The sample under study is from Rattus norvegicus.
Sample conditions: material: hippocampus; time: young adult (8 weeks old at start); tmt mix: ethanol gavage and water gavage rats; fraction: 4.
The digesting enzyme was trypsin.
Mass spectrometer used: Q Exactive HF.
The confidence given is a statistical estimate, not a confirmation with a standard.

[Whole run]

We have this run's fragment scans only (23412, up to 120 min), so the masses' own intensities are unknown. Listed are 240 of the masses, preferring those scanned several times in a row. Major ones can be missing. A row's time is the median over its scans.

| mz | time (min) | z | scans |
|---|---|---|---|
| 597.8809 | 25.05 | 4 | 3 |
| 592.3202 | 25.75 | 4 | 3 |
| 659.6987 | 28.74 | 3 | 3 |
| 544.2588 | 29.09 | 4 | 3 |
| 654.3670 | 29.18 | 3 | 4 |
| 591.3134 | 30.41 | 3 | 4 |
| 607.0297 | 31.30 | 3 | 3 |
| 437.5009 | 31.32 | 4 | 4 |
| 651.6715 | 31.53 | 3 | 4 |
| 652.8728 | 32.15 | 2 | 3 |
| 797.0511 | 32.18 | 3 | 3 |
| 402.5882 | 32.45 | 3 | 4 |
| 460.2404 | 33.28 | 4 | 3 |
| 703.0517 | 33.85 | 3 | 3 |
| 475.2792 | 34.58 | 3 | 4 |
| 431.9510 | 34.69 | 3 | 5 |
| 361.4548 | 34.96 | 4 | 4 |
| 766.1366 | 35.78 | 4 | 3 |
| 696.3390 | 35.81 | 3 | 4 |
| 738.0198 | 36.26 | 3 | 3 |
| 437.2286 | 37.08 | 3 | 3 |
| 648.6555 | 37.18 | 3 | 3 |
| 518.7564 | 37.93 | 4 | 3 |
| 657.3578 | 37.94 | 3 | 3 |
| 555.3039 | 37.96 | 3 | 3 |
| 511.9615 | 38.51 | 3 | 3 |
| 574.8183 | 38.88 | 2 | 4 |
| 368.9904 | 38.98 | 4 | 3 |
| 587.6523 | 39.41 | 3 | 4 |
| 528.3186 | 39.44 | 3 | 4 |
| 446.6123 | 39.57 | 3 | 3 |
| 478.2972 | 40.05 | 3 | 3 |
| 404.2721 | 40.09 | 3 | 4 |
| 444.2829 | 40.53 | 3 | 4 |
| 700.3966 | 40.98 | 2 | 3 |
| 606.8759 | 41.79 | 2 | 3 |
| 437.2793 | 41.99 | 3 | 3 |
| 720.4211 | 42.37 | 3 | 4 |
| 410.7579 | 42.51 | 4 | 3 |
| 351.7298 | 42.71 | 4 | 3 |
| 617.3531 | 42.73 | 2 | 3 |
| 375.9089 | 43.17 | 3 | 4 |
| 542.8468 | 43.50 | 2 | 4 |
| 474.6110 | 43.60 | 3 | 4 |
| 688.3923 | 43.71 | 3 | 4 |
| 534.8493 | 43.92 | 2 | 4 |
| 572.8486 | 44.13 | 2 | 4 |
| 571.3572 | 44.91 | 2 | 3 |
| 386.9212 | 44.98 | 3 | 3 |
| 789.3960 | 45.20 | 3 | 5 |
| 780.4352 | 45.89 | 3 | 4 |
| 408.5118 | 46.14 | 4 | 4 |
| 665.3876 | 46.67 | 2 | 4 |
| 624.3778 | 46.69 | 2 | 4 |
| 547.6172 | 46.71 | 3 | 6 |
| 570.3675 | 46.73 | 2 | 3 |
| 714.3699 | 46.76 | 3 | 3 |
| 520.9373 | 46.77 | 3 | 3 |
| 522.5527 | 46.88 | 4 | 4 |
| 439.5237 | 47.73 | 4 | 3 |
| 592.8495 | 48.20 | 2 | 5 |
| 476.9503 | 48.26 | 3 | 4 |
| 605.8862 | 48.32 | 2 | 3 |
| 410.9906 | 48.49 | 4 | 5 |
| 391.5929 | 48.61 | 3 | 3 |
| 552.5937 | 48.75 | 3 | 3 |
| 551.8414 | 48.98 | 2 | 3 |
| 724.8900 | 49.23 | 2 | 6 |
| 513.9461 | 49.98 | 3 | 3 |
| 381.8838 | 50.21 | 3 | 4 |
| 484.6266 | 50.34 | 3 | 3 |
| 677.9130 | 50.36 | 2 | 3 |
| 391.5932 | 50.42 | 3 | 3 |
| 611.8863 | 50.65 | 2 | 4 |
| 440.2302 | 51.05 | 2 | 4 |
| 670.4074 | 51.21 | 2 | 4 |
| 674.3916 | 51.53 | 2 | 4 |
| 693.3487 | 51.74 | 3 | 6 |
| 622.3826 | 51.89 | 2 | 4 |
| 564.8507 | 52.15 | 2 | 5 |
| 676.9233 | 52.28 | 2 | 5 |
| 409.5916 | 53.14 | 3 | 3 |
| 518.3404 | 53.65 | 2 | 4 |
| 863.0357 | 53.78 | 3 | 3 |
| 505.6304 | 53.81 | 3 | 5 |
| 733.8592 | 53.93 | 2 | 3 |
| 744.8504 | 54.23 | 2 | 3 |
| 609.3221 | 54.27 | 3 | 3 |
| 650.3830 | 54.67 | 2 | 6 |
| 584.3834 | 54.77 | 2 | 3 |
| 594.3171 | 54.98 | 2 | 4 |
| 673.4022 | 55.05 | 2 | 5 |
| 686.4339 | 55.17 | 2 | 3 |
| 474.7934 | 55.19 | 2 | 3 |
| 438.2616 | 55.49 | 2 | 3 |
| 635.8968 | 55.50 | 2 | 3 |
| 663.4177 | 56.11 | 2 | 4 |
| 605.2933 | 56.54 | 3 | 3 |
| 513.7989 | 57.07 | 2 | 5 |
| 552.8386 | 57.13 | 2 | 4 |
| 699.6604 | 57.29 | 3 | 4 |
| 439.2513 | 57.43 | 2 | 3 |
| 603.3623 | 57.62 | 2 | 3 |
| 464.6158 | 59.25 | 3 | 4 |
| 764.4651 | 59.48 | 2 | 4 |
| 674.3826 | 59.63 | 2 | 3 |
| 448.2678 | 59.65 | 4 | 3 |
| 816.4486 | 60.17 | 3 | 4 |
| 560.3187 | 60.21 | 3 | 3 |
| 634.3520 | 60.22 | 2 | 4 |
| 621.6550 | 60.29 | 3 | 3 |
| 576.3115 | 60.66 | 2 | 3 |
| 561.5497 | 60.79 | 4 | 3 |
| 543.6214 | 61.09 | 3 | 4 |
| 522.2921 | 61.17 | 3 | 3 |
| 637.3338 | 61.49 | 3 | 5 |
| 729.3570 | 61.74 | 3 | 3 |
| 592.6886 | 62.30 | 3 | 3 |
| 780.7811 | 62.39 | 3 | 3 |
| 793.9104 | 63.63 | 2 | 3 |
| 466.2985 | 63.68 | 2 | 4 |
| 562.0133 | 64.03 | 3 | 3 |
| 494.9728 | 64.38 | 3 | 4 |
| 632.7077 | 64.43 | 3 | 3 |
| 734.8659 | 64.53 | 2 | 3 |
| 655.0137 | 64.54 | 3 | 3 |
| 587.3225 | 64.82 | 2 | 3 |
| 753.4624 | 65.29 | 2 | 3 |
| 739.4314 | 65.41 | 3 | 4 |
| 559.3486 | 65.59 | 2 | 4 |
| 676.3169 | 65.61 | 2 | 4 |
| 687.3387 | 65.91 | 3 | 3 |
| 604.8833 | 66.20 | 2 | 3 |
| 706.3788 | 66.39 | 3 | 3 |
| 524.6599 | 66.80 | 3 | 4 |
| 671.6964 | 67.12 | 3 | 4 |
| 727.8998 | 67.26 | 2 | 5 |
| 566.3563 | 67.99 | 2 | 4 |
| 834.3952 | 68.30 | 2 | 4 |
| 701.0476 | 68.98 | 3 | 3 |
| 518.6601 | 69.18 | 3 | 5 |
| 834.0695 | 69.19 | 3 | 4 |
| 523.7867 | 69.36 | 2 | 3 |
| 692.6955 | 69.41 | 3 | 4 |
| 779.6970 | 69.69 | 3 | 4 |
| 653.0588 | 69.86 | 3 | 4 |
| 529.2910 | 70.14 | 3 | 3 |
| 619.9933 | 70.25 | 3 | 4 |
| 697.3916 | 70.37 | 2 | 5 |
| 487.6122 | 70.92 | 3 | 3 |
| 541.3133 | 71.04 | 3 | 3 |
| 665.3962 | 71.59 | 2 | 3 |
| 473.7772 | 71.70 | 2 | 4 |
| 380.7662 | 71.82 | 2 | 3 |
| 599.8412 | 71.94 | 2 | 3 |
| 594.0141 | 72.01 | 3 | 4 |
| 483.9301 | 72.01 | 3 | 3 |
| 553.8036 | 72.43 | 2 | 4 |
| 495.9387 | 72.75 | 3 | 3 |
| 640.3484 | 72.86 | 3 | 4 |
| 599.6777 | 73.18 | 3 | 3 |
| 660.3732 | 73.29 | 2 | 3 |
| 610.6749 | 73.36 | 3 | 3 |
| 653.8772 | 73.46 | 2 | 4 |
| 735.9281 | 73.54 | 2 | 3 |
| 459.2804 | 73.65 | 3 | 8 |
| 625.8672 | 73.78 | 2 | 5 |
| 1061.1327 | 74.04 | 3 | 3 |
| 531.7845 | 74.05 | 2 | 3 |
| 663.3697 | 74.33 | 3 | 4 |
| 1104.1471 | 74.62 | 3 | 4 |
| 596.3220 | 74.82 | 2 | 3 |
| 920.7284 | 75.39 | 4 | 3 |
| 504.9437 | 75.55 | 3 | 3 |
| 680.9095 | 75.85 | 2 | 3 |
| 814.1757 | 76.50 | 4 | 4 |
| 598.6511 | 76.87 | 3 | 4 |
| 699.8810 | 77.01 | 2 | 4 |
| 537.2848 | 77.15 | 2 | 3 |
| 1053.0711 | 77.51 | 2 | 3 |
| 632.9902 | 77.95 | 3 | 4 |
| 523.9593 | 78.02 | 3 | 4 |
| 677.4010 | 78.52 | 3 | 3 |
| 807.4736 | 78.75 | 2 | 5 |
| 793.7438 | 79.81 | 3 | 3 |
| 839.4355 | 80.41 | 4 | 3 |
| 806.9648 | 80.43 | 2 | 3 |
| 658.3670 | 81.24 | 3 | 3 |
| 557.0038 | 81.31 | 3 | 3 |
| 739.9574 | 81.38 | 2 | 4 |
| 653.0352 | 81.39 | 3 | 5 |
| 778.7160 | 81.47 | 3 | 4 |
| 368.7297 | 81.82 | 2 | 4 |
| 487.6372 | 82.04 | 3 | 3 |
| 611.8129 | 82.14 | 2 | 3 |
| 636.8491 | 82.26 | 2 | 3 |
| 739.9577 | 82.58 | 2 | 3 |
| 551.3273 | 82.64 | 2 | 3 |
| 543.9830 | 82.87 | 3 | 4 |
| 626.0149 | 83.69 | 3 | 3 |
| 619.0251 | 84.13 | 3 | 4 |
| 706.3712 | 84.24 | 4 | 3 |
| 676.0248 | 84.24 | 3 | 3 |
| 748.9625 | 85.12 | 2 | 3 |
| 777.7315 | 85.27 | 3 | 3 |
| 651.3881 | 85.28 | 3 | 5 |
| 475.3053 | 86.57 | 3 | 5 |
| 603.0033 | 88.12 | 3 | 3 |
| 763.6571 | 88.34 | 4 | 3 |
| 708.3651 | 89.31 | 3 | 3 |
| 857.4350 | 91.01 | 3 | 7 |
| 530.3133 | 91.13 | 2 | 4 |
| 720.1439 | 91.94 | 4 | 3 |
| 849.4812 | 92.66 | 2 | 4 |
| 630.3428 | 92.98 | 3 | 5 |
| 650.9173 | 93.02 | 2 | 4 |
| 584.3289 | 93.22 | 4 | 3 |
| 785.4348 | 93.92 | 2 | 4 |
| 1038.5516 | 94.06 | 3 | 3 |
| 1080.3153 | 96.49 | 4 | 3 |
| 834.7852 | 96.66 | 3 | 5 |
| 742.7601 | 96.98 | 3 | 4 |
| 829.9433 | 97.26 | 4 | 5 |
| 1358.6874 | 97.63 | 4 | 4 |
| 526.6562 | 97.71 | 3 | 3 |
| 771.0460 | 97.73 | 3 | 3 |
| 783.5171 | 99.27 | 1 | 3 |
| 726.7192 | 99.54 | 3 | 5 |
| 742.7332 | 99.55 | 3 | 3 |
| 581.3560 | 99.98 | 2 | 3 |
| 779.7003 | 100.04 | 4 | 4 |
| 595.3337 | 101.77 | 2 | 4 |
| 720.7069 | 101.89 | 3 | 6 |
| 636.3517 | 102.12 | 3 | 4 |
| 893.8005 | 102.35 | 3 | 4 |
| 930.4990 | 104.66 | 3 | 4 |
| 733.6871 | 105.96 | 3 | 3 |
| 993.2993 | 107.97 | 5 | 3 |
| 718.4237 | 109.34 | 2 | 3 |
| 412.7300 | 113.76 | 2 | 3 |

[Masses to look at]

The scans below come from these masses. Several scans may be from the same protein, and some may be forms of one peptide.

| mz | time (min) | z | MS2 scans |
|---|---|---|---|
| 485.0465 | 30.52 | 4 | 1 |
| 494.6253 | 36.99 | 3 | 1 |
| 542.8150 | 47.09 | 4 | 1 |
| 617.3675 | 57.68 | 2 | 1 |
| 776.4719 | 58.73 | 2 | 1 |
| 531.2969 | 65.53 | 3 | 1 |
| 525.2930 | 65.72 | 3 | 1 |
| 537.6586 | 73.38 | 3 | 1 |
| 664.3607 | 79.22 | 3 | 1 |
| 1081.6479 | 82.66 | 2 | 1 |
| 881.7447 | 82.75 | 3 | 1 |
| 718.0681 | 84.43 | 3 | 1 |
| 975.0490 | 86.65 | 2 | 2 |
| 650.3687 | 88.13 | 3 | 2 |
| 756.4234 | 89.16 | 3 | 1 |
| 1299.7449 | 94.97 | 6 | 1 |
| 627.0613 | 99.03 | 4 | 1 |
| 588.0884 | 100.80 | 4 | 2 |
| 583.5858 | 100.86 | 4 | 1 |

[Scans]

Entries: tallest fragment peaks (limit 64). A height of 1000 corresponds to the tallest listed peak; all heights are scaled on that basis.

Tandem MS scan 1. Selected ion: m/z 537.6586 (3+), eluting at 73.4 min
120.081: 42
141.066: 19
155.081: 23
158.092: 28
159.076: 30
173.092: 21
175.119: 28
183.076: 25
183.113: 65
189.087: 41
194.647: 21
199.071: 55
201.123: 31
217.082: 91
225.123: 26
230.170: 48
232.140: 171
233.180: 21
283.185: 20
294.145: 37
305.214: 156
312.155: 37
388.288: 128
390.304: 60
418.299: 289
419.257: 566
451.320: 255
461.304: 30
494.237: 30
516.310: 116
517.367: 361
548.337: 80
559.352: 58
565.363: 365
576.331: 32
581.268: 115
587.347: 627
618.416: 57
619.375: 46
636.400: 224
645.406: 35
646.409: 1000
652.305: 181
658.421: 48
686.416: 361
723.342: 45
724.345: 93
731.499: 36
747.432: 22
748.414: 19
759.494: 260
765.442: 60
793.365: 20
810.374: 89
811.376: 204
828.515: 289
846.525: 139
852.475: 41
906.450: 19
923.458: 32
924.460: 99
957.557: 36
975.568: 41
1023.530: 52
Marked peaks:
| m/z | ion |
|---|---|
| 183.113 | int(LS-H2O) |
| 189.087 | int(SE-CO) |
| 199.071 | int(SE-H2O) |
| 201.123 | int(LS) |
| 217.082 | int(SE) |
| 283.185 | y(2)^2 |
| 305.214 | tag ion |
| 390.304 | a(1) |
| 418.299 | b(1) |
| 451.320 | y(1) |
| 517.367 | b(2) |
| 548.337 | y(2)-NH3 |
| 565.363 | y(2) |
| 618.416 | a(3) |
| 619.375 | y(3)-NH3 |
| 636.400 | y(3) |
| 646.409 | b(3) |
| 731.499 | a(4) |
| 747.432 | y(4)-H2O |
| 748.414 | y(4)-NH3 |
| 759.494 | b(4) |
| 765.442 | y(4) |
| 828.515 | b(5)-H2O |
| 846.525 | b(5) |
| 852.475 | y(5) |
| 957.557 | b(6)-H2O |
| 975.568 | b(6) |
Call: [TMTpro]-IVELSEANK[TMTpro] [99%]

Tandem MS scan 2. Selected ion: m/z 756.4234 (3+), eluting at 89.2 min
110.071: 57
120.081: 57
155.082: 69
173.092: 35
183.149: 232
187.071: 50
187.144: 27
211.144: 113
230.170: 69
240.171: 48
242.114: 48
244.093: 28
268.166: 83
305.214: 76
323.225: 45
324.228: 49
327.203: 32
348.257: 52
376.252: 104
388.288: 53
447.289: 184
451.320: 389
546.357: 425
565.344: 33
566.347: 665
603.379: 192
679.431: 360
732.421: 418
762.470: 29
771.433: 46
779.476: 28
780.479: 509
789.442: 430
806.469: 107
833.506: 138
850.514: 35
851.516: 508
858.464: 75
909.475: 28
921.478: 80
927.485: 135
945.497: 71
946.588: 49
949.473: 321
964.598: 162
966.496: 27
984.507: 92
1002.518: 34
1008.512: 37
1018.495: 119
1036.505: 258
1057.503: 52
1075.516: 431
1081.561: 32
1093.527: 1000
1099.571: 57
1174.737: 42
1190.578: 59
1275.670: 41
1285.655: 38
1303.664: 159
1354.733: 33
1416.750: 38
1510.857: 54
Marked peaks:
| m/z | ion |
|---|---|
| 155.082 | int(GP) |
| 173.092 | int(AT) |
| 183.149 | int(PL-CO) |
| 187.071 | int(GE) |
| 211.144 | int(PL) |
| 242.114 | int(SGP) |
| 244.093 | int(GEG) |
| 268.166 | int(GPL) |
| 305.214 | tag ion |
| 324.228 | int(PLL) |
| 348.257 | a(1) |
| 376.252 | b(1) |
| 447.289 | b(2) |
| 451.320 | y(1) |
| 546.357 | b(3) |
| 566.347 | y(2) |
| 603.379 | b(4) |
| 679.431 | y(3) |
| 732.421 | b(5) |
| 762.470 | y(4)-H2O |
| 771.433 | b(6)-H2O |
| 780.479 | y(4) |
| 789.442 | b(6) |
| 833.506 | y(5)-H2O |
| 851.516 | y(5) |
| 921.478 | a(7) |
| 946.588 | y(6)-H2O |
| 949.473 | b(7) |
| 964.598 | y(6) |
| 1008.512 | a(8) |
| 1018.495 | b(8)-H2O |
| 1036.505 | b(8) |
| 1075.516 | b(9)-H2O |
| 1093.527 | b(9) |
| 1174.737 | y(8) |
| 1190.578 | b(10) |
| 1275.670 | a(11) |
| 1285.655 | b(11)-H2O |
| 1303.664 | b(11) |
| 1416.750 | b(12) |
Call: [TMTpro]-AAVGEGC[Carbamidomethyl]SGPLLATLDK[TMTpro] [99%]

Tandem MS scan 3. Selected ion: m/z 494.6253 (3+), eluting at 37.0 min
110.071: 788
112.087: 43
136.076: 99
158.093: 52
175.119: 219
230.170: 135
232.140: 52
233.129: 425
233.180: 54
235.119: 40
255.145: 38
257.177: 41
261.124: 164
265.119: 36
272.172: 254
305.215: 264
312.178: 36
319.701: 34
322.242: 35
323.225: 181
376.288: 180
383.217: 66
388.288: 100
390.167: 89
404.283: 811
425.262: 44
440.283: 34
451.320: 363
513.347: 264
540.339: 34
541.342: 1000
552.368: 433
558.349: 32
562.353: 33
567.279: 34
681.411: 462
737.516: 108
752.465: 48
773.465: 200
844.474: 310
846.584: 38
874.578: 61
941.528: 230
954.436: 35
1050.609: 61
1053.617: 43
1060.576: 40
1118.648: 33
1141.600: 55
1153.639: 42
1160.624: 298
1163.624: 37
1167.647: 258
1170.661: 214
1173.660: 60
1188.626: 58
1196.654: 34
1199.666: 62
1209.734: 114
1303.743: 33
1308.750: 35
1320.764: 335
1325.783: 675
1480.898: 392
Marked peaks:
| m/z | ion |
|---|---|
| 110.071 | imm H |
| 136.076 | imm Y |
| 233.129 | int(PY-CO) |
| 235.119 | int(HP) |
| 261.124 | int(PY) |
| 305.215 | tag ion |
| 319.701 | b(3)^2 |
| 376.288 | a(1) |
| 390.167 | int(PYE) |
| 404.283 | b(1) |
| 451.320 | y(1) |
| 513.347 | a(2) |
| 541.342 | b(2) |
| 552.368 | y(2) |
| 681.411 | y(3) |
| 844.474 | y(4) |
| 941.528 | y(5) |
| 1060.576 | y(6)-H2O |
Call: [TMTpro]-VHPYETK[TMTpro] [99%]

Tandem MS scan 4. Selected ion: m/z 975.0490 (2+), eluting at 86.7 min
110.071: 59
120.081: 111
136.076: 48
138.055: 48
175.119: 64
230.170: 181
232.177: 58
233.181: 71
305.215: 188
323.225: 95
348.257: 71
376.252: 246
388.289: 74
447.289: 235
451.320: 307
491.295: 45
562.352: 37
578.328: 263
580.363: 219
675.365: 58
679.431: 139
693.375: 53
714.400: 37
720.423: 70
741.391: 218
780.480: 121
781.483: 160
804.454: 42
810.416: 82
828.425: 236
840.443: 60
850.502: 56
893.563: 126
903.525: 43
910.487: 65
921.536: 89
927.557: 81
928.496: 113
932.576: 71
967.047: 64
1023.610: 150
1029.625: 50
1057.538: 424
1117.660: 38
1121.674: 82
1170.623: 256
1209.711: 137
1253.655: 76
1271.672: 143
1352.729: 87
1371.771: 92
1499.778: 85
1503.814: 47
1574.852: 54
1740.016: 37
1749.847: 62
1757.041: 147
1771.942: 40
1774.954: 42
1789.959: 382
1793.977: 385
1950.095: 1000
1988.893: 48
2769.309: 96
Marked peaks:
| m/z | ion |
|---|---|
| 136.076 | imm Y |
| 305.215 | tag ion |
| 348.257 | a(1) |
| 376.252 | b(1) |
| 447.289 | b(2) |
| 451.320 | y(1) |
| 562.352 | y(2)-H2O |
| 578.328 | b(3) |
| 580.363 | y(2) |
| 679.431 | y(3) |
| 741.391 | b(4) |
| 780.480 | y(4) |
| 810.416 | b(5)-H2O |
| 828.425 | b(5) |
| 893.563 | y(5) |
| 1121.674 | y(7) |
| 1371.771 | y(9) |
Call: [TMTpro]-AAMYSVEITVEK[TMTpro] [99%]

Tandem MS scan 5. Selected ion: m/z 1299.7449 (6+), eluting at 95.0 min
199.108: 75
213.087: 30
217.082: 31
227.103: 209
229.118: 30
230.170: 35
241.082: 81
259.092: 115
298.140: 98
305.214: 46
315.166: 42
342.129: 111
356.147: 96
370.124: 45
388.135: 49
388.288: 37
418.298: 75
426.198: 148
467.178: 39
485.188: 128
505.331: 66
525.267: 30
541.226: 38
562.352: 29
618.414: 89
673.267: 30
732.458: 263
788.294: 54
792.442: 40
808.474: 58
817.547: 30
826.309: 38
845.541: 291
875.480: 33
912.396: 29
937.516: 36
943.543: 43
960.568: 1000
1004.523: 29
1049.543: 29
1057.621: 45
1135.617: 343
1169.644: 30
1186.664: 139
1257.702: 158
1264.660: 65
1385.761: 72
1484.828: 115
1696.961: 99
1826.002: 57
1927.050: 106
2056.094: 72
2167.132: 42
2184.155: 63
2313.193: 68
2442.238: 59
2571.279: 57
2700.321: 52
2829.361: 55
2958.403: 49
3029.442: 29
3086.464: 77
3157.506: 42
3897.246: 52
Marked peaks: nothing assigned
Call: not identified

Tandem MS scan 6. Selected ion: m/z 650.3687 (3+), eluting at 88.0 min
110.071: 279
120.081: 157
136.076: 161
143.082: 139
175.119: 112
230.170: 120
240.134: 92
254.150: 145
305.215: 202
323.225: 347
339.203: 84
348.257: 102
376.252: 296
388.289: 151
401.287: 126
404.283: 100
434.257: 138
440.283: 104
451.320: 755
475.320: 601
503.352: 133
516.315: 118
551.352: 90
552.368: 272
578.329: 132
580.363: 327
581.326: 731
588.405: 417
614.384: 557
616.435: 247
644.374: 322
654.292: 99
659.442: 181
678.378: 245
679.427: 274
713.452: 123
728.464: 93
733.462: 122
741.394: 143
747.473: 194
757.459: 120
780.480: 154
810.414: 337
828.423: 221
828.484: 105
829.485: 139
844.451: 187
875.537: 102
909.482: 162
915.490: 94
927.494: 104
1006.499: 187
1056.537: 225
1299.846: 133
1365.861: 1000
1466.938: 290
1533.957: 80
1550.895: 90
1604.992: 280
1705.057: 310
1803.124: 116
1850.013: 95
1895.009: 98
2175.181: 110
Same neutral mass as scan 4, in a different charge state. Shared peaks include scan 4's b(1), b(3), b(4), b(5), y(1), y(2), y(3) and y(4).
Marked peaks:
| m/z | ion |
|---|---|
| 136.076 | imm Y |
| 305.215 | tag ion |
| 348.257 | a(1) |
| 376.252 | b(1) |
| 451.320 | y(1) |
| 578.329 | b(3) |
| 580.363 | y(2) |
| 679.427 | y(3) |
| 741.394 | b(4) |
| 780.480 | y(4) |
| 810.414 | b(5)-H2O |
| 828.423 | b(5) |
| 909.482 | b(6)-H2O |
| 927.494 | b(6) |
| 1056.537 | b(7) |
Call: [TMTpro]-AAMYSVEITVEK[TMTpro] [99%]

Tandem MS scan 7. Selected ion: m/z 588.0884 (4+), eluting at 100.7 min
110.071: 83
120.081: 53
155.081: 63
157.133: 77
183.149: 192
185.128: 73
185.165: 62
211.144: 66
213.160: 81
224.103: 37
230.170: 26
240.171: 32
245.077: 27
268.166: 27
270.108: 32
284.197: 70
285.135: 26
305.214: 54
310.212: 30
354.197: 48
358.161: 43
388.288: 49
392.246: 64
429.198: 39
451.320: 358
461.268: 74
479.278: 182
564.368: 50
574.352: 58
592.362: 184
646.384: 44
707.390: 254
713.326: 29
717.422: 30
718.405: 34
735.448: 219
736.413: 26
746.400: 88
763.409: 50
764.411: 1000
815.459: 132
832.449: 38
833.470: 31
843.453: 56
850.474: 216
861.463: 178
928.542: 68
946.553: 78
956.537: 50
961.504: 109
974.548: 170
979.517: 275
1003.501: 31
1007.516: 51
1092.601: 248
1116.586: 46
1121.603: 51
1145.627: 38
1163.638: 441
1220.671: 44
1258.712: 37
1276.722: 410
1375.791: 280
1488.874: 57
Marked peaks:
| m/z | ion |
|---|---|
| 110.071 | imm H |
| 120.081 | imm F |
| 155.081 | int(GP) |
| 157.133 | int(LA-CO) |
| 183.149 | int(PI-CO) |
| 185.128 | int(LA) |
| 185.165 | int(IV-CO) |
| 211.144 | int(PI) |
| 213.160 | int(IV) |
| 245.077 | int(ED) |
| 268.166 | int(GPI) |
| 270.108 | int(DGP) |
| 284.197 | int(VLA) |
| 285.135 | int(FH) |
| 305.214 | tag ion |
| 310.212 | int(PIV) |
| 358.161 | int(IED) |
| 392.246 | b(1) |
| 429.198 | int(AIED) |
| 451.320 | y(1) |
| 461.268 | b(2)-H2O |
| 479.278 | b(2) |
| 564.368 | a(3) |
| 574.352 | b(3)-H2O |
| 592.362 | b(3) |
| 707.390 | b(4) |
| 735.448 | y(3) |
| 736.413 | a(5) |
| 746.400 | b(5)-H2O |
| 764.411 | b(5) |
| 833.470 | a(6) |
| 843.453 | b(6)-H2O |
| 850.474 | y(4) |
| 861.463 | b(6) |
| 946.553 | a(7) |
| 956.537 | b(7)-H2O |
| 961.504 | y(5)-H2O |
| 974.548 | b(7) |
| 979.517 | y(5) |
| 1092.601 | y(6) |
| 1145.627 | y(7)-H2O |
| 1163.638 | y(7) |
| 1258.712 | y(8)-H2O |
| 1276.722 | y(8) |
| 1375.791 | y(9) |
| 1488.874 | y(10) |
Call: [TMTpro]-SSLDGPIVLAIEDFHK[TMTpro] [99%]

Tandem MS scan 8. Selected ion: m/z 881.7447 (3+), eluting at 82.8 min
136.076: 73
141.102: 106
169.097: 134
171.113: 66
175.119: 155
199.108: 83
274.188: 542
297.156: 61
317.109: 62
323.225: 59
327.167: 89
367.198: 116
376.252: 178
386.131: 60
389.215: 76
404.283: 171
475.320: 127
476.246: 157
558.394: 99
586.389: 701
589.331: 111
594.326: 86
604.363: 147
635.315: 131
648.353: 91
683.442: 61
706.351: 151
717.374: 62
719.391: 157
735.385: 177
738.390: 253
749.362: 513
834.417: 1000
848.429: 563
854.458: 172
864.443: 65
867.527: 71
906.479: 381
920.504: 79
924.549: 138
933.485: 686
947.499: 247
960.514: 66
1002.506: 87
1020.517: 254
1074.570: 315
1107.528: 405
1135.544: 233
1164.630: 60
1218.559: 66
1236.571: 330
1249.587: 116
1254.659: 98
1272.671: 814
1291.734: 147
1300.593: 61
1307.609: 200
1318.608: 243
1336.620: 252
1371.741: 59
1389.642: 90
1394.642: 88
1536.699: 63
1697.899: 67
Marked peaks:
| m/z | ion |
|---|---|
| 175.119 | y(1) |
| 274.188 | y(2) |
| 317.109 | int(SDN) |
| 389.215 | y(3) |
| 404.283 | b(1) |
| 475.320 | b(2) |
| 476.246 | y(4) |
| 589.331 | y(5) |
| 604.363 | b(3) |
| 719.391 | b(4) |
| 749.362 | y(6) |
| 834.417 | b(5) |
| 848.429 | y(7) |
| 933.485 | b(6) |
| 947.499 | y(8) |
| 1002.506 | b(7)-H2O |
| 1020.517 | b(7) |
| 1107.528 | y(9) |
| 1135.544 | b(8) |
| 1218.559 | y(10)-H2O |
| 1236.571 | y(10) |
| 1249.587 | b(9) |
| 1307.609 | y(11) |
| 1318.608 | b(10)-H2O |
| 1336.620 | b(10) |
| 1389.642 | b(11)-H2O |
| 1394.642 | y(12) |
| 1536.699 | b(12) |
Call: [TMTpro]-VAEDDVSDNSAEC[Carbamidomethyl]VVC[Carbamidomethyl]LSDVR [99%]
Likely also present: [TMTpro]-APLPPSGPAQAPAPTPAPTQVPTPAPAPASGPGPR (4+), giving b(3) 586.389, b(4) 683.442, y(8) 738.390, b(6) 867.527, y(10) 906.479, b(7) 924.549, y(12) 1074.570, y(14) 1272.671, b(11) 1291.734, y(15) 1371.741, y(18) 1697.899

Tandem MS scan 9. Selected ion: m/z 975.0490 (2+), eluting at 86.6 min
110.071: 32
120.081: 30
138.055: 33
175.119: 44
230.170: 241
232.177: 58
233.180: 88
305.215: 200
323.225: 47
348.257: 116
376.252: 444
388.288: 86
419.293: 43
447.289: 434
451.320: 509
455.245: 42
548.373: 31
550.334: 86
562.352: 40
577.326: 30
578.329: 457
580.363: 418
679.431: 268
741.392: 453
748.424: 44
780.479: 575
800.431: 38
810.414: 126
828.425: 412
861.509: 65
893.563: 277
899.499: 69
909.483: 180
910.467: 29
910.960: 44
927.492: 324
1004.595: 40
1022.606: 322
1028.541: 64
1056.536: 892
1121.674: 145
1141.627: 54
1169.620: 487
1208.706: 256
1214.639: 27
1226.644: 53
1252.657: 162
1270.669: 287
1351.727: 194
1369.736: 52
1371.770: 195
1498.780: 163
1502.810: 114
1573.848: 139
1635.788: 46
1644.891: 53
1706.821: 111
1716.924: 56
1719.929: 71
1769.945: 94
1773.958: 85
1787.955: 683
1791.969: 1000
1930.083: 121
The same precursor as scan 4 and at about the same time. Recurring here: that scan's b(5), y(1), y(2), y(3), y(4), y(5), y(7) and y(9).
Marked peaks:
| m/z | ion |
|---|---|
| 305.215 | tag ion |
| 348.257 | a(1) |
| 376.252 | b(1) |
| 419.293 | a(2) |
| 447.289 | b(2) |
| 451.320 | y(1) |
| 550.334 | a(3) |
| 562.352 | y(2)-H2O |
| 578.329 | b(3) |
| 580.363 | y(2) |
| 679.431 | y(3) |
| 741.392 | b(4) |
| 780.479 | y(4) |
| 800.431 | a(5) |
| 810.414 | b(5)-H2O |
| 828.425 | b(5) |
| 893.563 | y(5) |
| 899.499 | a(6) |
| 909.483 | b(6)-H2O |
| 927.492 | b(6) |
| 1004.595 | y(6)-H2O |
| 1022.606 | y(6) |
| 1028.541 | a(7) |
| 1056.536 | b(7) |
| 1121.674 | y(7) |
| 1141.627 | a(8) |
| 1169.620 | b(8) |
| 1208.706 | y(8) |
| 1252.657 | b(9)-H2O |
| 1270.669 | b(9) |
| 1351.727 | b(10)-H2O |
| 1369.736 | b(10) |
| 1371.770 | y(9) |
| 1498.780 | b(11) |
| 1502.810 | y(10) |
| 1573.848 | y(11) |
Call: [TMTpro]-AAMYSVEITVEK[TMTpro] [99%]

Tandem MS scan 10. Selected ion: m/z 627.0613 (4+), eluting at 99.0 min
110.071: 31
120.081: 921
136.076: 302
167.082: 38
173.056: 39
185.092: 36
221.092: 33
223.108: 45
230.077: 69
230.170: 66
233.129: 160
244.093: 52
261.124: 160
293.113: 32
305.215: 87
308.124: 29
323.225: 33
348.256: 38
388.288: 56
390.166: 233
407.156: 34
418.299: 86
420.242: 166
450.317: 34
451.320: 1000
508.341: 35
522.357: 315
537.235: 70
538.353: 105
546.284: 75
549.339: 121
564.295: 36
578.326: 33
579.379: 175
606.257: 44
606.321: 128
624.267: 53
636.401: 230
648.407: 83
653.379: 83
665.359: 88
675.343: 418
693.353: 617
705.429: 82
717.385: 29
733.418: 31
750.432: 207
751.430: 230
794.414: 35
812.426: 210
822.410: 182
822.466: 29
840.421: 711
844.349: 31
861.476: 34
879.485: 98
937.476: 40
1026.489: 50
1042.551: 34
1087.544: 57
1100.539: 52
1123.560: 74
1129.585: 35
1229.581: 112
Marked peaks:
| m/z | ion |
|---|---|
| 120.081 | imm F |
| 136.076 | imm Y |
| 173.056 | int(DG) |
| 221.092 | int(YG) |
| 230.077 | int(DGG) |
| 233.129 | int(PY-CO) |
| 244.093 | int(GAD) |
| 261.124 | int(PY) |
| 293.113 | int(YE) |
| 305.215 | tag ion |
| 308.124 | int(SYG) |
| 390.166 | int(PYE) |
| 407.156 | int(YGAD) |
| 420.242 | b(1) |
| 451.320 | y(1) |
| 522.357 | y(2) |
| 537.235 | int(FPYE) |
| 578.326 | a(2) |
| 579.379 | y(3) |
| 606.321 | b(2) |
| 624.267 | int(PYEFS) |
| 636.401 | y(4) |
| 665.359 | a(3) |
| 675.343 | b(3)-H2O |
| 693.353 | b(3) |
| 733.418 | y(5)-H2O |
| 751.430 | y(5) |
| 812.426 | a(4) |
| 822.410 | b(4)-H2O |
| 822.466 | y(6) |
| 840.421 | b(4) |
| 861.476 | y(7)-H2O |
| 879.485 | y(7) |
| 937.476 | b(5) |
| 1042.551 | y(8) |
| 1100.539 | b(6) |
| 1129.585 | y(9) |
| 1229.581 | b(7) |
Call: [TMTpro]-DWSFPYEFSYGADGGAK[TMTpro] [99%]

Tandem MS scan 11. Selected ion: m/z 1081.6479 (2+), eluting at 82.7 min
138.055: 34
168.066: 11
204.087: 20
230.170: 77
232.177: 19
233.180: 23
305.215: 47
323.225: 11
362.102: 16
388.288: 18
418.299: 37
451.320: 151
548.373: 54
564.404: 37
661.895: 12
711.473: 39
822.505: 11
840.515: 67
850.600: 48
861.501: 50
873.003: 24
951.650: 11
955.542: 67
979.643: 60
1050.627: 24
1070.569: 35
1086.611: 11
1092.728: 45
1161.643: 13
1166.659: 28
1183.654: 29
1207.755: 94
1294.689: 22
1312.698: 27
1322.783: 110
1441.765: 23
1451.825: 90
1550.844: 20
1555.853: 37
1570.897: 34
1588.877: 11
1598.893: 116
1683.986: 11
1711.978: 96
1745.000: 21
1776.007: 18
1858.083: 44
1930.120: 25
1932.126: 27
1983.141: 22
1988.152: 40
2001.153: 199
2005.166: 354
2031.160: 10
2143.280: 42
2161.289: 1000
Marked peaks:
| m/z | ion |
|---|---|
| 305.215 | tag ion |
| 418.299 | b(1) |
| 451.320 | y(1) |
| 564.404 | y(2) |
| 661.895 | b(6)^2 |
| 711.473 | y(3) |
| 822.505 | y(4)-H2O |
| 840.515 | y(4) |
| 850.600 | b(2) |
| 873.003 | y(9)^2 |
| 951.650 | a(3) |
| 955.542 | y(5) |
| 979.643 | b(3) |
| 1070.569 | y(6) |
| 1092.728 | b(4) |
| 1183.654 | y(7) |
| 1207.755 | b(5) |
| 1294.689 | y(8)-H2O |
| 1312.698 | y(8) |
| 1322.783 | b(6) |
| 1451.825 | b(7) |
| 1570.897 | a(8) |
| 1598.893 | b(8) |
| 1683.986 | a(9) |
| 1711.978 | b(9) |
| 1745.000 | y(9) |
Call: [TMTpro]-LK[TMTpro]EIDDEFIK[TMTpro] [99%]

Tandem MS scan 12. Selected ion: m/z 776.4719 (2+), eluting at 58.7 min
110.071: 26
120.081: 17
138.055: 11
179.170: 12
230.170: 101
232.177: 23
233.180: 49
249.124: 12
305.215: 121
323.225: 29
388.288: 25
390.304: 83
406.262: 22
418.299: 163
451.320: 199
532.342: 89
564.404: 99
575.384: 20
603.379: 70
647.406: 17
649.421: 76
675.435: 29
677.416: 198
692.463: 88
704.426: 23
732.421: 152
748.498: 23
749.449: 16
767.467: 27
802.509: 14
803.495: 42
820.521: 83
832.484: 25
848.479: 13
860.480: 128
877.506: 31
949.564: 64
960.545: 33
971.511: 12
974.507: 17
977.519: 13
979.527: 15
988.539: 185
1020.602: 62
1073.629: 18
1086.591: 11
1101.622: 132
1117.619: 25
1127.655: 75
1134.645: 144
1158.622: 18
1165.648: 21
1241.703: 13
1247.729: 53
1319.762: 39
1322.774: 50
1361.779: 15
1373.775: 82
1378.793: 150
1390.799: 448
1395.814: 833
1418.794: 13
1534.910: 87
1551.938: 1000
Marked peaks:
| m/z | ion |
|---|---|
| 305.215 | tag ion |
| 390.304 | a(1) |
| 418.299 | b(1) |
| 451.320 | y(1) |
| 532.342 | b(2) |
| 564.404 | y(2) |
| 575.384 | a(3) |
| 603.379 | b(3) |
| 675.435 | y(3)-NH3 |
| 692.463 | y(3) |
| 704.426 | a(4) |
| 732.421 | b(4) |
| 767.467 | parent-H2O^2 |
| 802.509 | y(4)-H2O |
| 803.495 | y(4)-NH3 |
| 820.521 | y(4) |
| 832.484 | a(5) |
| 860.480 | b(5) |
| 949.564 | y(5) |
| 960.545 | a(6) |
| 971.511 | b(6)-NH3 |
| 988.539 | b(6) |
| 1020.602 | y(6) |
| 1073.629 | a(7) |
| 1101.622 | b(7) |
| 1117.619 | y(7)-NH3 |
| 1134.645 | y(7) |
| 1551.938 | parent |
Call: [TMTpro]-INAEQQLK[TMTpro] [99%]

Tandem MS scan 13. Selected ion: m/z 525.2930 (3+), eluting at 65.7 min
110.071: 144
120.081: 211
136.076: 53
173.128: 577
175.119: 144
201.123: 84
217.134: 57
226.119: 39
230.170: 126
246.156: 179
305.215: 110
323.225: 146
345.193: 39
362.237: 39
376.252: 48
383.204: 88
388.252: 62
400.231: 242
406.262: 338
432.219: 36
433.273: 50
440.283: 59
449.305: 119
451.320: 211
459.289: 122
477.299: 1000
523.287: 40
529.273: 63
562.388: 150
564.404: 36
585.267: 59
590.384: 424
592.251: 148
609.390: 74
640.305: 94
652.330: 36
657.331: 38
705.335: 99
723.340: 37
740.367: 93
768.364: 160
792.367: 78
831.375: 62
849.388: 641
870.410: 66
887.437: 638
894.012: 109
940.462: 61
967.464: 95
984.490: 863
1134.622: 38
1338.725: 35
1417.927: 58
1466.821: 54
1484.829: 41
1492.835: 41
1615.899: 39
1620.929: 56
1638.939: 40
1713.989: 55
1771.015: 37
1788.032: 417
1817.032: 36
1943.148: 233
Marked peaks:
| m/z | ion |
|---|---|
| 120.081 | imm F |
| 175.119 | y(1) |
| 226.119 | int(PQ) |
| 305.215 | tag ion |
| 383.204 | y(3)-NH3 |
| 400.231 | y(3) |
| 406.262 | b(1) |
| 449.305 | a(2) |
| 459.289 | b(2)-H2O |
| 477.299 | b(2) |
| 529.273 | y(4) |
| 562.388 | a(3) |
| 585.267 | int(PFT[Dehydrated]QE) |
| 590.384 | b(3) |
| 640.305 | y(5)-NH3 |
| 657.331 | y(5) |
| 723.340 | y(6)-NH3 |
| 740.367 | y(6) |
| 870.410 | y(7)-NH3 |
| 887.437 | y(7) |
| 967.464 | y(8)-NH3 |
| 984.490 | y(8) |
Call: [TMTpro]-TAIPFT[Dehydrated]QEPQR [90%]

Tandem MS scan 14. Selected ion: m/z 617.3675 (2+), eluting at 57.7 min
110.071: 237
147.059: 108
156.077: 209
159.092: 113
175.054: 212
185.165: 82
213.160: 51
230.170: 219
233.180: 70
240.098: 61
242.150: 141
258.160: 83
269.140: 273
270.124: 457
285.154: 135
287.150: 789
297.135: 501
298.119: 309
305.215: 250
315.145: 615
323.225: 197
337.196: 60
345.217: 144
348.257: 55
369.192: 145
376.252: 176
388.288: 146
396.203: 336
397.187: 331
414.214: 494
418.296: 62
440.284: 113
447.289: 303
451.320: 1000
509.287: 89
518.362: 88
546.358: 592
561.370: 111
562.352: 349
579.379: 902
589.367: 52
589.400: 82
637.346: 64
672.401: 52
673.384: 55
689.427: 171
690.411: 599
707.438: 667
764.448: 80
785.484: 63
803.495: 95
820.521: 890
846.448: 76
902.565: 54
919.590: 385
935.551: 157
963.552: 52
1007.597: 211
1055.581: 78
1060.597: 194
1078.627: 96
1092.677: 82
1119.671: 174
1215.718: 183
Marked peaks:
| m/z | ion |
|---|---|
| 159.092 | imm W |
| 185.165 | int(VL-CO) |
| 213.160 | int(VL) |
| 242.150 | int(LQ) |
| 287.150 | a(2) |
| 297.135 | b(2)-H2O |
| 298.119 | b(2)-NH3 |
| 305.215 | tag ion |
| 315.145 | b(2) |
| 396.203 | b(3)-H2O |
| 397.187 | b(3)-NH3 |
| 414.214 | b(3) |
| 451.320 | y(1) |
| 509.287 | b(4)-H2O |
| 561.370 | y(2)-H2O |
| 562.352 | y(2)-NH3 |
| 579.379 | y(2) |
| 637.346 | b(5)-H2O |
| 689.427 | y(3)-H2O |
| 690.411 | y(3)-NH3 |
| 707.438 | y(3) |
| 803.495 | y(4)-NH3 |
| 820.521 | y(4) |
| 902.565 | y(5)-NH3 |
| 919.590 | y(5) |
Call: QWVLQQK[TMTpro] [99%]

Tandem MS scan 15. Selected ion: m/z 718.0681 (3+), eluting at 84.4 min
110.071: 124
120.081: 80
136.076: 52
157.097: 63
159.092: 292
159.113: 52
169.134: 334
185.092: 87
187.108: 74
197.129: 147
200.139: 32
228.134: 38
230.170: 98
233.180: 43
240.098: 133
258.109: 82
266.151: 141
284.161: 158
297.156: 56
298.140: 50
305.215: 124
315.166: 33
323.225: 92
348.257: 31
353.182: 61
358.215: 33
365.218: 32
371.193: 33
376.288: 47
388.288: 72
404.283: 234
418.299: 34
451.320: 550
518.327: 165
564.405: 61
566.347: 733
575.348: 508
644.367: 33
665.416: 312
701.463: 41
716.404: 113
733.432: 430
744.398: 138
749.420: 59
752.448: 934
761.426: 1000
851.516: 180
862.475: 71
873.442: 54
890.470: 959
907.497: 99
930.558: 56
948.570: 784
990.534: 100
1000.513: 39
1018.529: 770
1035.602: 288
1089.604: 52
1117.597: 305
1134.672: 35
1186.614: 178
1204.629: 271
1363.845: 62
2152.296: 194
Marked peaks:
| m/z | ion |
|---|---|
| 157.097 | int(SP-CO) |
| 159.092 | imm W |
| 159.113 | int(VS-CO) |
| 169.134 | int(PV-CO) |
| 185.092 | int(SP) |
| 187.108 | int(VS) |
| 197.129 | int(PV) |
| 200.139 | int(QV-CO) |
| 228.134 | int(QV) |
| 240.098 | int(EQ-H2O) |
| 258.109 | int(EQ) |
| 266.151 | int(VSP-H2O) |
| 284.161 | int(VSP) |
| 297.156 | int(QVS-H2O) |
| 305.215 | tag ion |
| 315.166 | int(QVS) |
| 371.193 | int(SPVS) |
| 376.288 | a(1) |
| 404.283 | b(1) |
| 451.320 | y(1) |
| 518.327 | b(2) |
| 566.347 | y(2) |
| 575.348 | b(3) |
| 665.416 | y(3) |
| 733.432 | a(4) |
| 744.398 | b(4)-NH3 |
| 752.448 | y(4) |
| 761.426 | b(4) |
| 851.516 | y(5) |
| 862.475 | a(5) |
| 873.442 | b(5)-NH3 |
| 890.470 | b(5) |
| 930.558 | y(6)-H2O |
| 948.570 | y(6) |
| 990.534 | a(6) |
| 1000.513 | b(6)-H2O |
| 1018.529 | b(6) |
| 1035.602 | y(7) |
| 1089.604 | a(7) |
| 1117.597 | b(7) |
| 1134.672 | y(8) |
| 1186.614 | b(8)-H2O |
| 1204.629 | b(8) |
Call: [TMTpro]-VNGWEQVSPVSVDK[TMTpro] [99%]

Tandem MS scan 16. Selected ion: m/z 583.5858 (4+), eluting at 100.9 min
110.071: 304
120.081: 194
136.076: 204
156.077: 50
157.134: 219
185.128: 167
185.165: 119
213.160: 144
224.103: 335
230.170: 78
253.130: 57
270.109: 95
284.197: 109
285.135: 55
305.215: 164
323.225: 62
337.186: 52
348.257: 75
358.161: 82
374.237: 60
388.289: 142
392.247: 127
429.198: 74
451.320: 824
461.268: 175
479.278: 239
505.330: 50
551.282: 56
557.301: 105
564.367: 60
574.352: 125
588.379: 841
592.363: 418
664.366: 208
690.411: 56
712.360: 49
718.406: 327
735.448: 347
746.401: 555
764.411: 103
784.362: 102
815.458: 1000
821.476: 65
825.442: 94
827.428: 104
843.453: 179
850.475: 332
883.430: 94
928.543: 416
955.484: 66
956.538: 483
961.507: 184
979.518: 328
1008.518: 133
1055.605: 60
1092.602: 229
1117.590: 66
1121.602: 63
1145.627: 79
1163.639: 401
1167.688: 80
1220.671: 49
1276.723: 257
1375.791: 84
Relative to scan 7, the neutral mass is about 18.01 Da lighter. The peaks in common include scan 7's y(1), y(3), y(4), y(5), y(6), y(7), y(8) and y(9). Moved by the same mass: scan 7's b(5) to 746.401, b(6) to 843.453, b(7) to 956.538.
Marked peaks:
| m/z | ion |
|---|---|
| 110.071 | imm H |
| 120.081 | imm F |
| 157.134 | int(LA-CO) |
| 185.128 | int(LA) |
| 185.165 | int(IV-CO) |
| 213.160 | int(IV) |
| 284.197 | int(VLA) |
| 285.135 | int(FH) |
| 305.215 | tag ion |
| 358.161 | int(IED) |
| 392.247 | b(1) |
| 429.198 | int(AIED) |
| 451.320 | y(1) |
| 461.268 | b(2)-H2O |
| 479.278 | b(2) |
| 564.367 | a(3) |
| 574.352 | b(3)-H2O |
| 588.379 | y(2) |
| 592.363 | b(3) |
| 718.406 | a(5) |
| 735.448 | y(3) |
| 746.401 | b(5) |
| 815.458 | a(6) |
| 825.442 | b(6)-H2O |
| 843.453 | b(6) |
| 850.475 | y(4) |
| 928.543 | a(7) |
| 956.538 | b(7) |
| 961.507 | y(5)-H2O |
| 979.518 | y(5) |
| 1055.605 | b(8) |
| 1092.602 | y(6) |
| 1145.627 | y(7)-H2O |
| 1163.639 | y(7) |
| 1276.723 | y(8) |
| 1375.791 | y(9) |
Call: [TMTpro]-SSLD[Dehydrated]GPIVLAIEDFHK[TMTpro] [85%]

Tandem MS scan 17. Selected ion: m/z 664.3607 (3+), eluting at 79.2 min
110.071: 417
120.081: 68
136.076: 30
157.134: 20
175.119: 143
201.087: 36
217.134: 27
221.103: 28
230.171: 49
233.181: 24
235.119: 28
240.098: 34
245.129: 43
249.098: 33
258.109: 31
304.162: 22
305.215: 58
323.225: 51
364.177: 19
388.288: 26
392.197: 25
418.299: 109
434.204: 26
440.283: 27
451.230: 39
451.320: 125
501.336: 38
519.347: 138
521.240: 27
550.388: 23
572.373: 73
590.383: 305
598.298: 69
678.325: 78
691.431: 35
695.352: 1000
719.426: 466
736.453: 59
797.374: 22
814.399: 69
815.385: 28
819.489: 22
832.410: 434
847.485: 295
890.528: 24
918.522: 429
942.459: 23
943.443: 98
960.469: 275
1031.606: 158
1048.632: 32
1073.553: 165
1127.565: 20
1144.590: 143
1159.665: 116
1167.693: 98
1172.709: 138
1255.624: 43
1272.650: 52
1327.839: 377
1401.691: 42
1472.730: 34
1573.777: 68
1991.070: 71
Marked peaks:
| m/z | ion |
|---|---|
| 110.071 | imm H |
| 120.081 | imm F |
| 175.119 | y(1) |
| 201.087 | int(AE) |
| 217.134 | int(PF-CO) |
| 235.119 | int(HP) |
| 240.098 | int(EQ-H2O) |
| 245.129 | int(PF) |
| 258.109 | int(EQ) |
| 304.162 | y(2) |
| 305.215 | tag ion |
| 392.197 | int(PFF) |
| 418.299 | b(1) |
| 434.204 | y(3)-NH3 |
| 451.230 | y(3) |
| 501.336 | b(2)-H2O |
| 519.347 | b(2) |
| 521.240 | int(PFFE) |
| 572.373 | b(3)-H2O |
| 590.383 | b(3) |
| 598.298 | y(4) |
| 678.325 | y(5)-NH3 |
| 691.431 | a(4) |
| 695.352 | y(5) |
| 719.426 | b(4) |
| 814.399 | y(6)-H2O |
| 815.385 | y(6)-NH3 |
| 819.489 | a(5) |
| 832.410 | y(6) |
| 847.485 | b(5) |
| 890.528 | a(6) |
| 918.522 | b(6) |
| 942.459 | y(7)-H2O |
| 943.443 | y(7)-NH3 |
| 960.469 | y(7) |
| 1031.606 | b(7) |
| 1073.553 | y(8) |
| 1127.565 | y(9)-NH3 |
| 1144.590 | y(9) |
| 1159.665 | b(8) |
| 1255.624 | y(10)-NH3 |
| 1272.650 | y(10) |
| 1401.691 | y(11) |
| 1472.730 | y(12) |
| 1573.777 | y(13) |
| 1991.070 | parent |
Call: [TMTpro]-LTAEQALQHPFFER [99%]

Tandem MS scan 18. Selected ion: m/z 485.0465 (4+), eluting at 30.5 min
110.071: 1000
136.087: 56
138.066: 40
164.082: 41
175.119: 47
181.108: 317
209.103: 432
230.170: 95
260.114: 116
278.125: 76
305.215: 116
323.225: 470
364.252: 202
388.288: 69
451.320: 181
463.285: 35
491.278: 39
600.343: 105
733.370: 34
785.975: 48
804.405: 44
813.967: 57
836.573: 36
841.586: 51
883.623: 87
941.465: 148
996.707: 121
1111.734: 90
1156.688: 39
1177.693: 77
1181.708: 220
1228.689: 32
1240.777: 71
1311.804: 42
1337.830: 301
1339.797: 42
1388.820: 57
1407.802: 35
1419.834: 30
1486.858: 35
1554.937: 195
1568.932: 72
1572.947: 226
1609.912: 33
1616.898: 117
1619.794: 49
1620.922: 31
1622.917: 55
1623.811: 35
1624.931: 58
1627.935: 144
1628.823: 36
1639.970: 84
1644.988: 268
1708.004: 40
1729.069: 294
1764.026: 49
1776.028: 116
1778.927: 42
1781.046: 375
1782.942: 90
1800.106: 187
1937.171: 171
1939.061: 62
Marked peaks:
| m/z | ion |
|---|---|
| 110.071 | imm H |
| 305.215 | tag ion |
| 451.320 | y(1) |
| 600.343 | b(3) |
| 883.623 | y(2) |
| 941.465 | b(6) |
| 996.707 | y(3) |
| 1111.734 | y(4) |
| 1240.777 | y(5) |
| 1337.830 | y(6) |
| 1486.858 | b(8) |
| 1937.171 | parent |
Call: [TMTpro]-HASPEDIK[TMTpro]K[TMTpro] [99%]

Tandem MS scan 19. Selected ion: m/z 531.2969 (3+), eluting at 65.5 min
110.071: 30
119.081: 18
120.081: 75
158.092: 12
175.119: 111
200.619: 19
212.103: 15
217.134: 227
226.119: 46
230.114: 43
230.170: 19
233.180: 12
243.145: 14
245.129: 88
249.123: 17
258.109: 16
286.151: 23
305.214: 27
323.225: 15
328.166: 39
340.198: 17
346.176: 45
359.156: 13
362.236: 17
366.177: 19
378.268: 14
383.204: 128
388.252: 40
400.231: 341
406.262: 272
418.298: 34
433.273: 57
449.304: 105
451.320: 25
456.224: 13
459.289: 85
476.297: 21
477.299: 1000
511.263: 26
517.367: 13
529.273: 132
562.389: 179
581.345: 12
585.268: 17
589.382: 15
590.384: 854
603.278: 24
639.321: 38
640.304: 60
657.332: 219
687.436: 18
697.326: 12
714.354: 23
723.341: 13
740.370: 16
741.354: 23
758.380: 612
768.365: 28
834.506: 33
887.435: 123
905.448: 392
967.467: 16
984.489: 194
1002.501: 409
Relative to scan 13, the neutral mass is about 18.01 Da heavier. Shared peaks include scan 13's b(1), b(2), b(3), y(1), y(3), y(4) and y(5). Shifted by that mass: scan 13's y(6) to 758.380, y(7) to 905.448, y(8) to 1002.501.
Marked peaks:
| m/z | ion |
|---|---|
| 120.081 | imm F |
| 158.092 | y(1)-NH3 |
| 175.119 | y(1) |
| 200.619 | y(3)^2 |
| 212.103 | int(TQ-H2O) |
| 217.134 | int(PF-CO) |
| 226.119 | int(PQ) |
| 230.114 | int(TQ) |
| 245.129 | int(PF) |
| 249.123 | int(FT) |
| 258.109 | int(QE) |
| 286.151 | y(2)-NH3 |
| 305.214 | tag ion |
| 328.166 | int(PFT-H2O) |
| 346.176 | int(PFT) |
| 359.156 | int(TQE) |
| 378.268 | a(1) |
| 383.204 | y(3)-NH3 |
| 400.231 | y(3) |
| 406.262 | b(1) |
| 449.304 | a(2) |
| 459.289 | b(2)-H2O |
| 477.299 | b(2) |
| 511.263 | y(4)-H2O |
| 529.273 | y(4) |
| 562.389 | a(3) |
| 590.384 | b(3) |
| 603.278 | int(PFTQE) |
| 639.321 | y(5)-H2O |
| 640.304 | y(5)-NH3 |
| 657.332 | y(5) |
| 687.436 | b(4) |
| 740.370 | y(6)-H2O |
| 741.354 | y(6)-NH3 |
| 758.380 | y(6) |
| 834.506 | b(5) |
| 887.435 | y(7)-H2O |
| 905.448 | y(7) |
| 984.489 | y(8)-H2O |
| 1002.501 | y(8) |
Call: [TMTpro]-TAIPFTQEPQR [99%]

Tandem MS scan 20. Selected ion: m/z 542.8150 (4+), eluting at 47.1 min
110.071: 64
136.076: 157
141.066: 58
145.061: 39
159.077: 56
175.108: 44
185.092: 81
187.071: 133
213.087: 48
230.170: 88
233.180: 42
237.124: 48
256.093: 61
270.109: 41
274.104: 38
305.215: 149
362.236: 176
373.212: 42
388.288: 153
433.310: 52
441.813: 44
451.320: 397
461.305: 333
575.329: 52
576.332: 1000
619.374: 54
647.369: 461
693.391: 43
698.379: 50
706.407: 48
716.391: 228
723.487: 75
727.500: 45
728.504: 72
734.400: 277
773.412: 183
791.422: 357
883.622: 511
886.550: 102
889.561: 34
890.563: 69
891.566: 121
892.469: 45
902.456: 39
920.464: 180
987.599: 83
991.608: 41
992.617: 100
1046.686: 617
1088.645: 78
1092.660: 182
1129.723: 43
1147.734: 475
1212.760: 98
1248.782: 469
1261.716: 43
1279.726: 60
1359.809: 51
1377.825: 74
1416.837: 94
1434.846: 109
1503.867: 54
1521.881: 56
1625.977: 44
Marked peaks:
| m/z | ion |
|---|---|
| 136.076 | imm Y |
| 141.066 | int(AS-H2O) |
| 145.061 | int(SG) |
| 159.077 | int(AS) |
| 187.071 | int(DA) |
| 256.093 | int(DAS-H2O) |
| 274.104 | int(DAS) |
| 305.215 | tag ion |
| 362.236 | b(1) |
| 433.310 | a(2) |
| 451.320 | y(1) |
| 461.305 | b(2) |
| 576.332 | b(3) |
| 619.374 | a(4) |
| 647.369 | b(4) |
| 706.407 | a(5) |
| 716.391 | b(5)-H2O |
| 734.400 | b(5) |
| 773.412 | b(6)-H2O |
| 791.422 | b(6) |
| 883.622 | y(2) |
| 892.469 | a(7) |
| 902.456 | b(7)-H2O |
| 920.464 | b(7) |
| 1046.686 | y(3) |
| 1129.723 | y(4)-H2O |
| 1147.734 | y(4) |
| 1248.782 | y(5) |
| 1359.809 | y(6)-H2O |
| 1377.825 | y(6) |
| 1416.837 | y(7)-H2O |
| 1434.846 | y(7) |
| 1503.867 | y(8)-H2O |
| 1521.881 | y(8) |
Call: [TMTpro]-GVDASGETTYK[TMTpro]K[TMTpro] [99%]

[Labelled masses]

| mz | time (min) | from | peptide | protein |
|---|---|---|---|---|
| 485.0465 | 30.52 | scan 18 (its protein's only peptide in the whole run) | [TMTpro]-HASPEDIK[TMTpro]K[TMTpro] | Dnajb6 (rests on one peptide) |
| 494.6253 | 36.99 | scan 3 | [TMTpro]-VHPYETK[TMTpro] | Vps13d |
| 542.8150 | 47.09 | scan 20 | [TMTpro]-GVDASGETTYK[TMTpro]K[TMTpro] | Pip5k1c |
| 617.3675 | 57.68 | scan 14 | QWVLQQK[TMTpro] | Zwint |
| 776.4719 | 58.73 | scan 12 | [TMTpro]-INAEQQLK[TMTpro] | Cit |
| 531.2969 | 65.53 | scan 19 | [TMTpro]-TAIPFTQEPQR | Cyfip2 |
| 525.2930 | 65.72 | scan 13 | [TMTpro]-TAIPFT[Dehydrated]QEPQR | Cyfip2 |
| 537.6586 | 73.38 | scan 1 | [TMTpro]-IVELSEANK[TMTpro] | Cit |
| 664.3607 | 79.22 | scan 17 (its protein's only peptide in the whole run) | [TMTpro]-LTAEQALQHPFFER | Phkg2 (rests on one peptide) |
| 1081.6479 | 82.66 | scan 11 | [TMTpro]-LK[TMTpro]EIDDEFIK[TMTpro] | Atl1 |
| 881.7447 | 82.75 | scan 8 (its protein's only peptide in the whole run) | [TMTpro]-VAEDDVSDNSAEC[Carbamidomethyl]VVC[Carbamidomethyl]LSDVR | Rnf157 (rests on one peptide) |
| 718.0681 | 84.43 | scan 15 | [TMTpro]-VNGWEQVSPVSVDK[TMTpro] | Vps13d |
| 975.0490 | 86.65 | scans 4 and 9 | [TMTpro]-AAMYSVEITVEK[TMTpro] | Palm |
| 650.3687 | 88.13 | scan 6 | [TMTpro]-AAMYSVEITVEK[TMTpro] | Palm |
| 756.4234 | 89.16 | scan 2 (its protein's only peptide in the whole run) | [TMTpro]-AAVGEGC[Carbamidomethyl]SGPLLATLDK[TMTpro] | Fcsk (rests on one peptide) |
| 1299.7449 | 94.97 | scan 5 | no label | - |
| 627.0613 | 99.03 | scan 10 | [TMTpro]-DWSFPYEFSYGADGGAK[TMTpro] | Atl1 |
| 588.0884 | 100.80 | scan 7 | [TMTpro]-SSLDGPIVLAIEDFHK[TMTpro] | Cyfip2 |
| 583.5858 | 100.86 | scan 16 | [TMTpro]-SSLD[Dehydrated]GPIVLAIEDFHK[TMTpro] | Cyfip2 |

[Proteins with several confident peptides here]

- Scans 1 and 12: 2 peptides of Citron rho-interacting kinase (Cit, E9PSL7). These scans cover residues 629-636 and 822-830 of its 2055 residues.
- Scans 3 and 15: 2 peptides of Vacuolar protein sorting 13 homolog D (Vps13d, A0A8I6GHP9). These scans cover residues 2977-2990 and 4038-4044 of its 4390 residues.
- Scans 7, 13, 16 and 19: 2 peptides of Cytoplasmic FMR1-interacting protein (Cyfip2, D3ZX82). These scans cover residues 605-620 and 890-900 of its 1277 residues.
- Scans 10 and 11: 2 peptides of Atlastin-1 (Atl1, Q6PST4). These scans cover residues 218-234 and 286-295 of its 558 residues.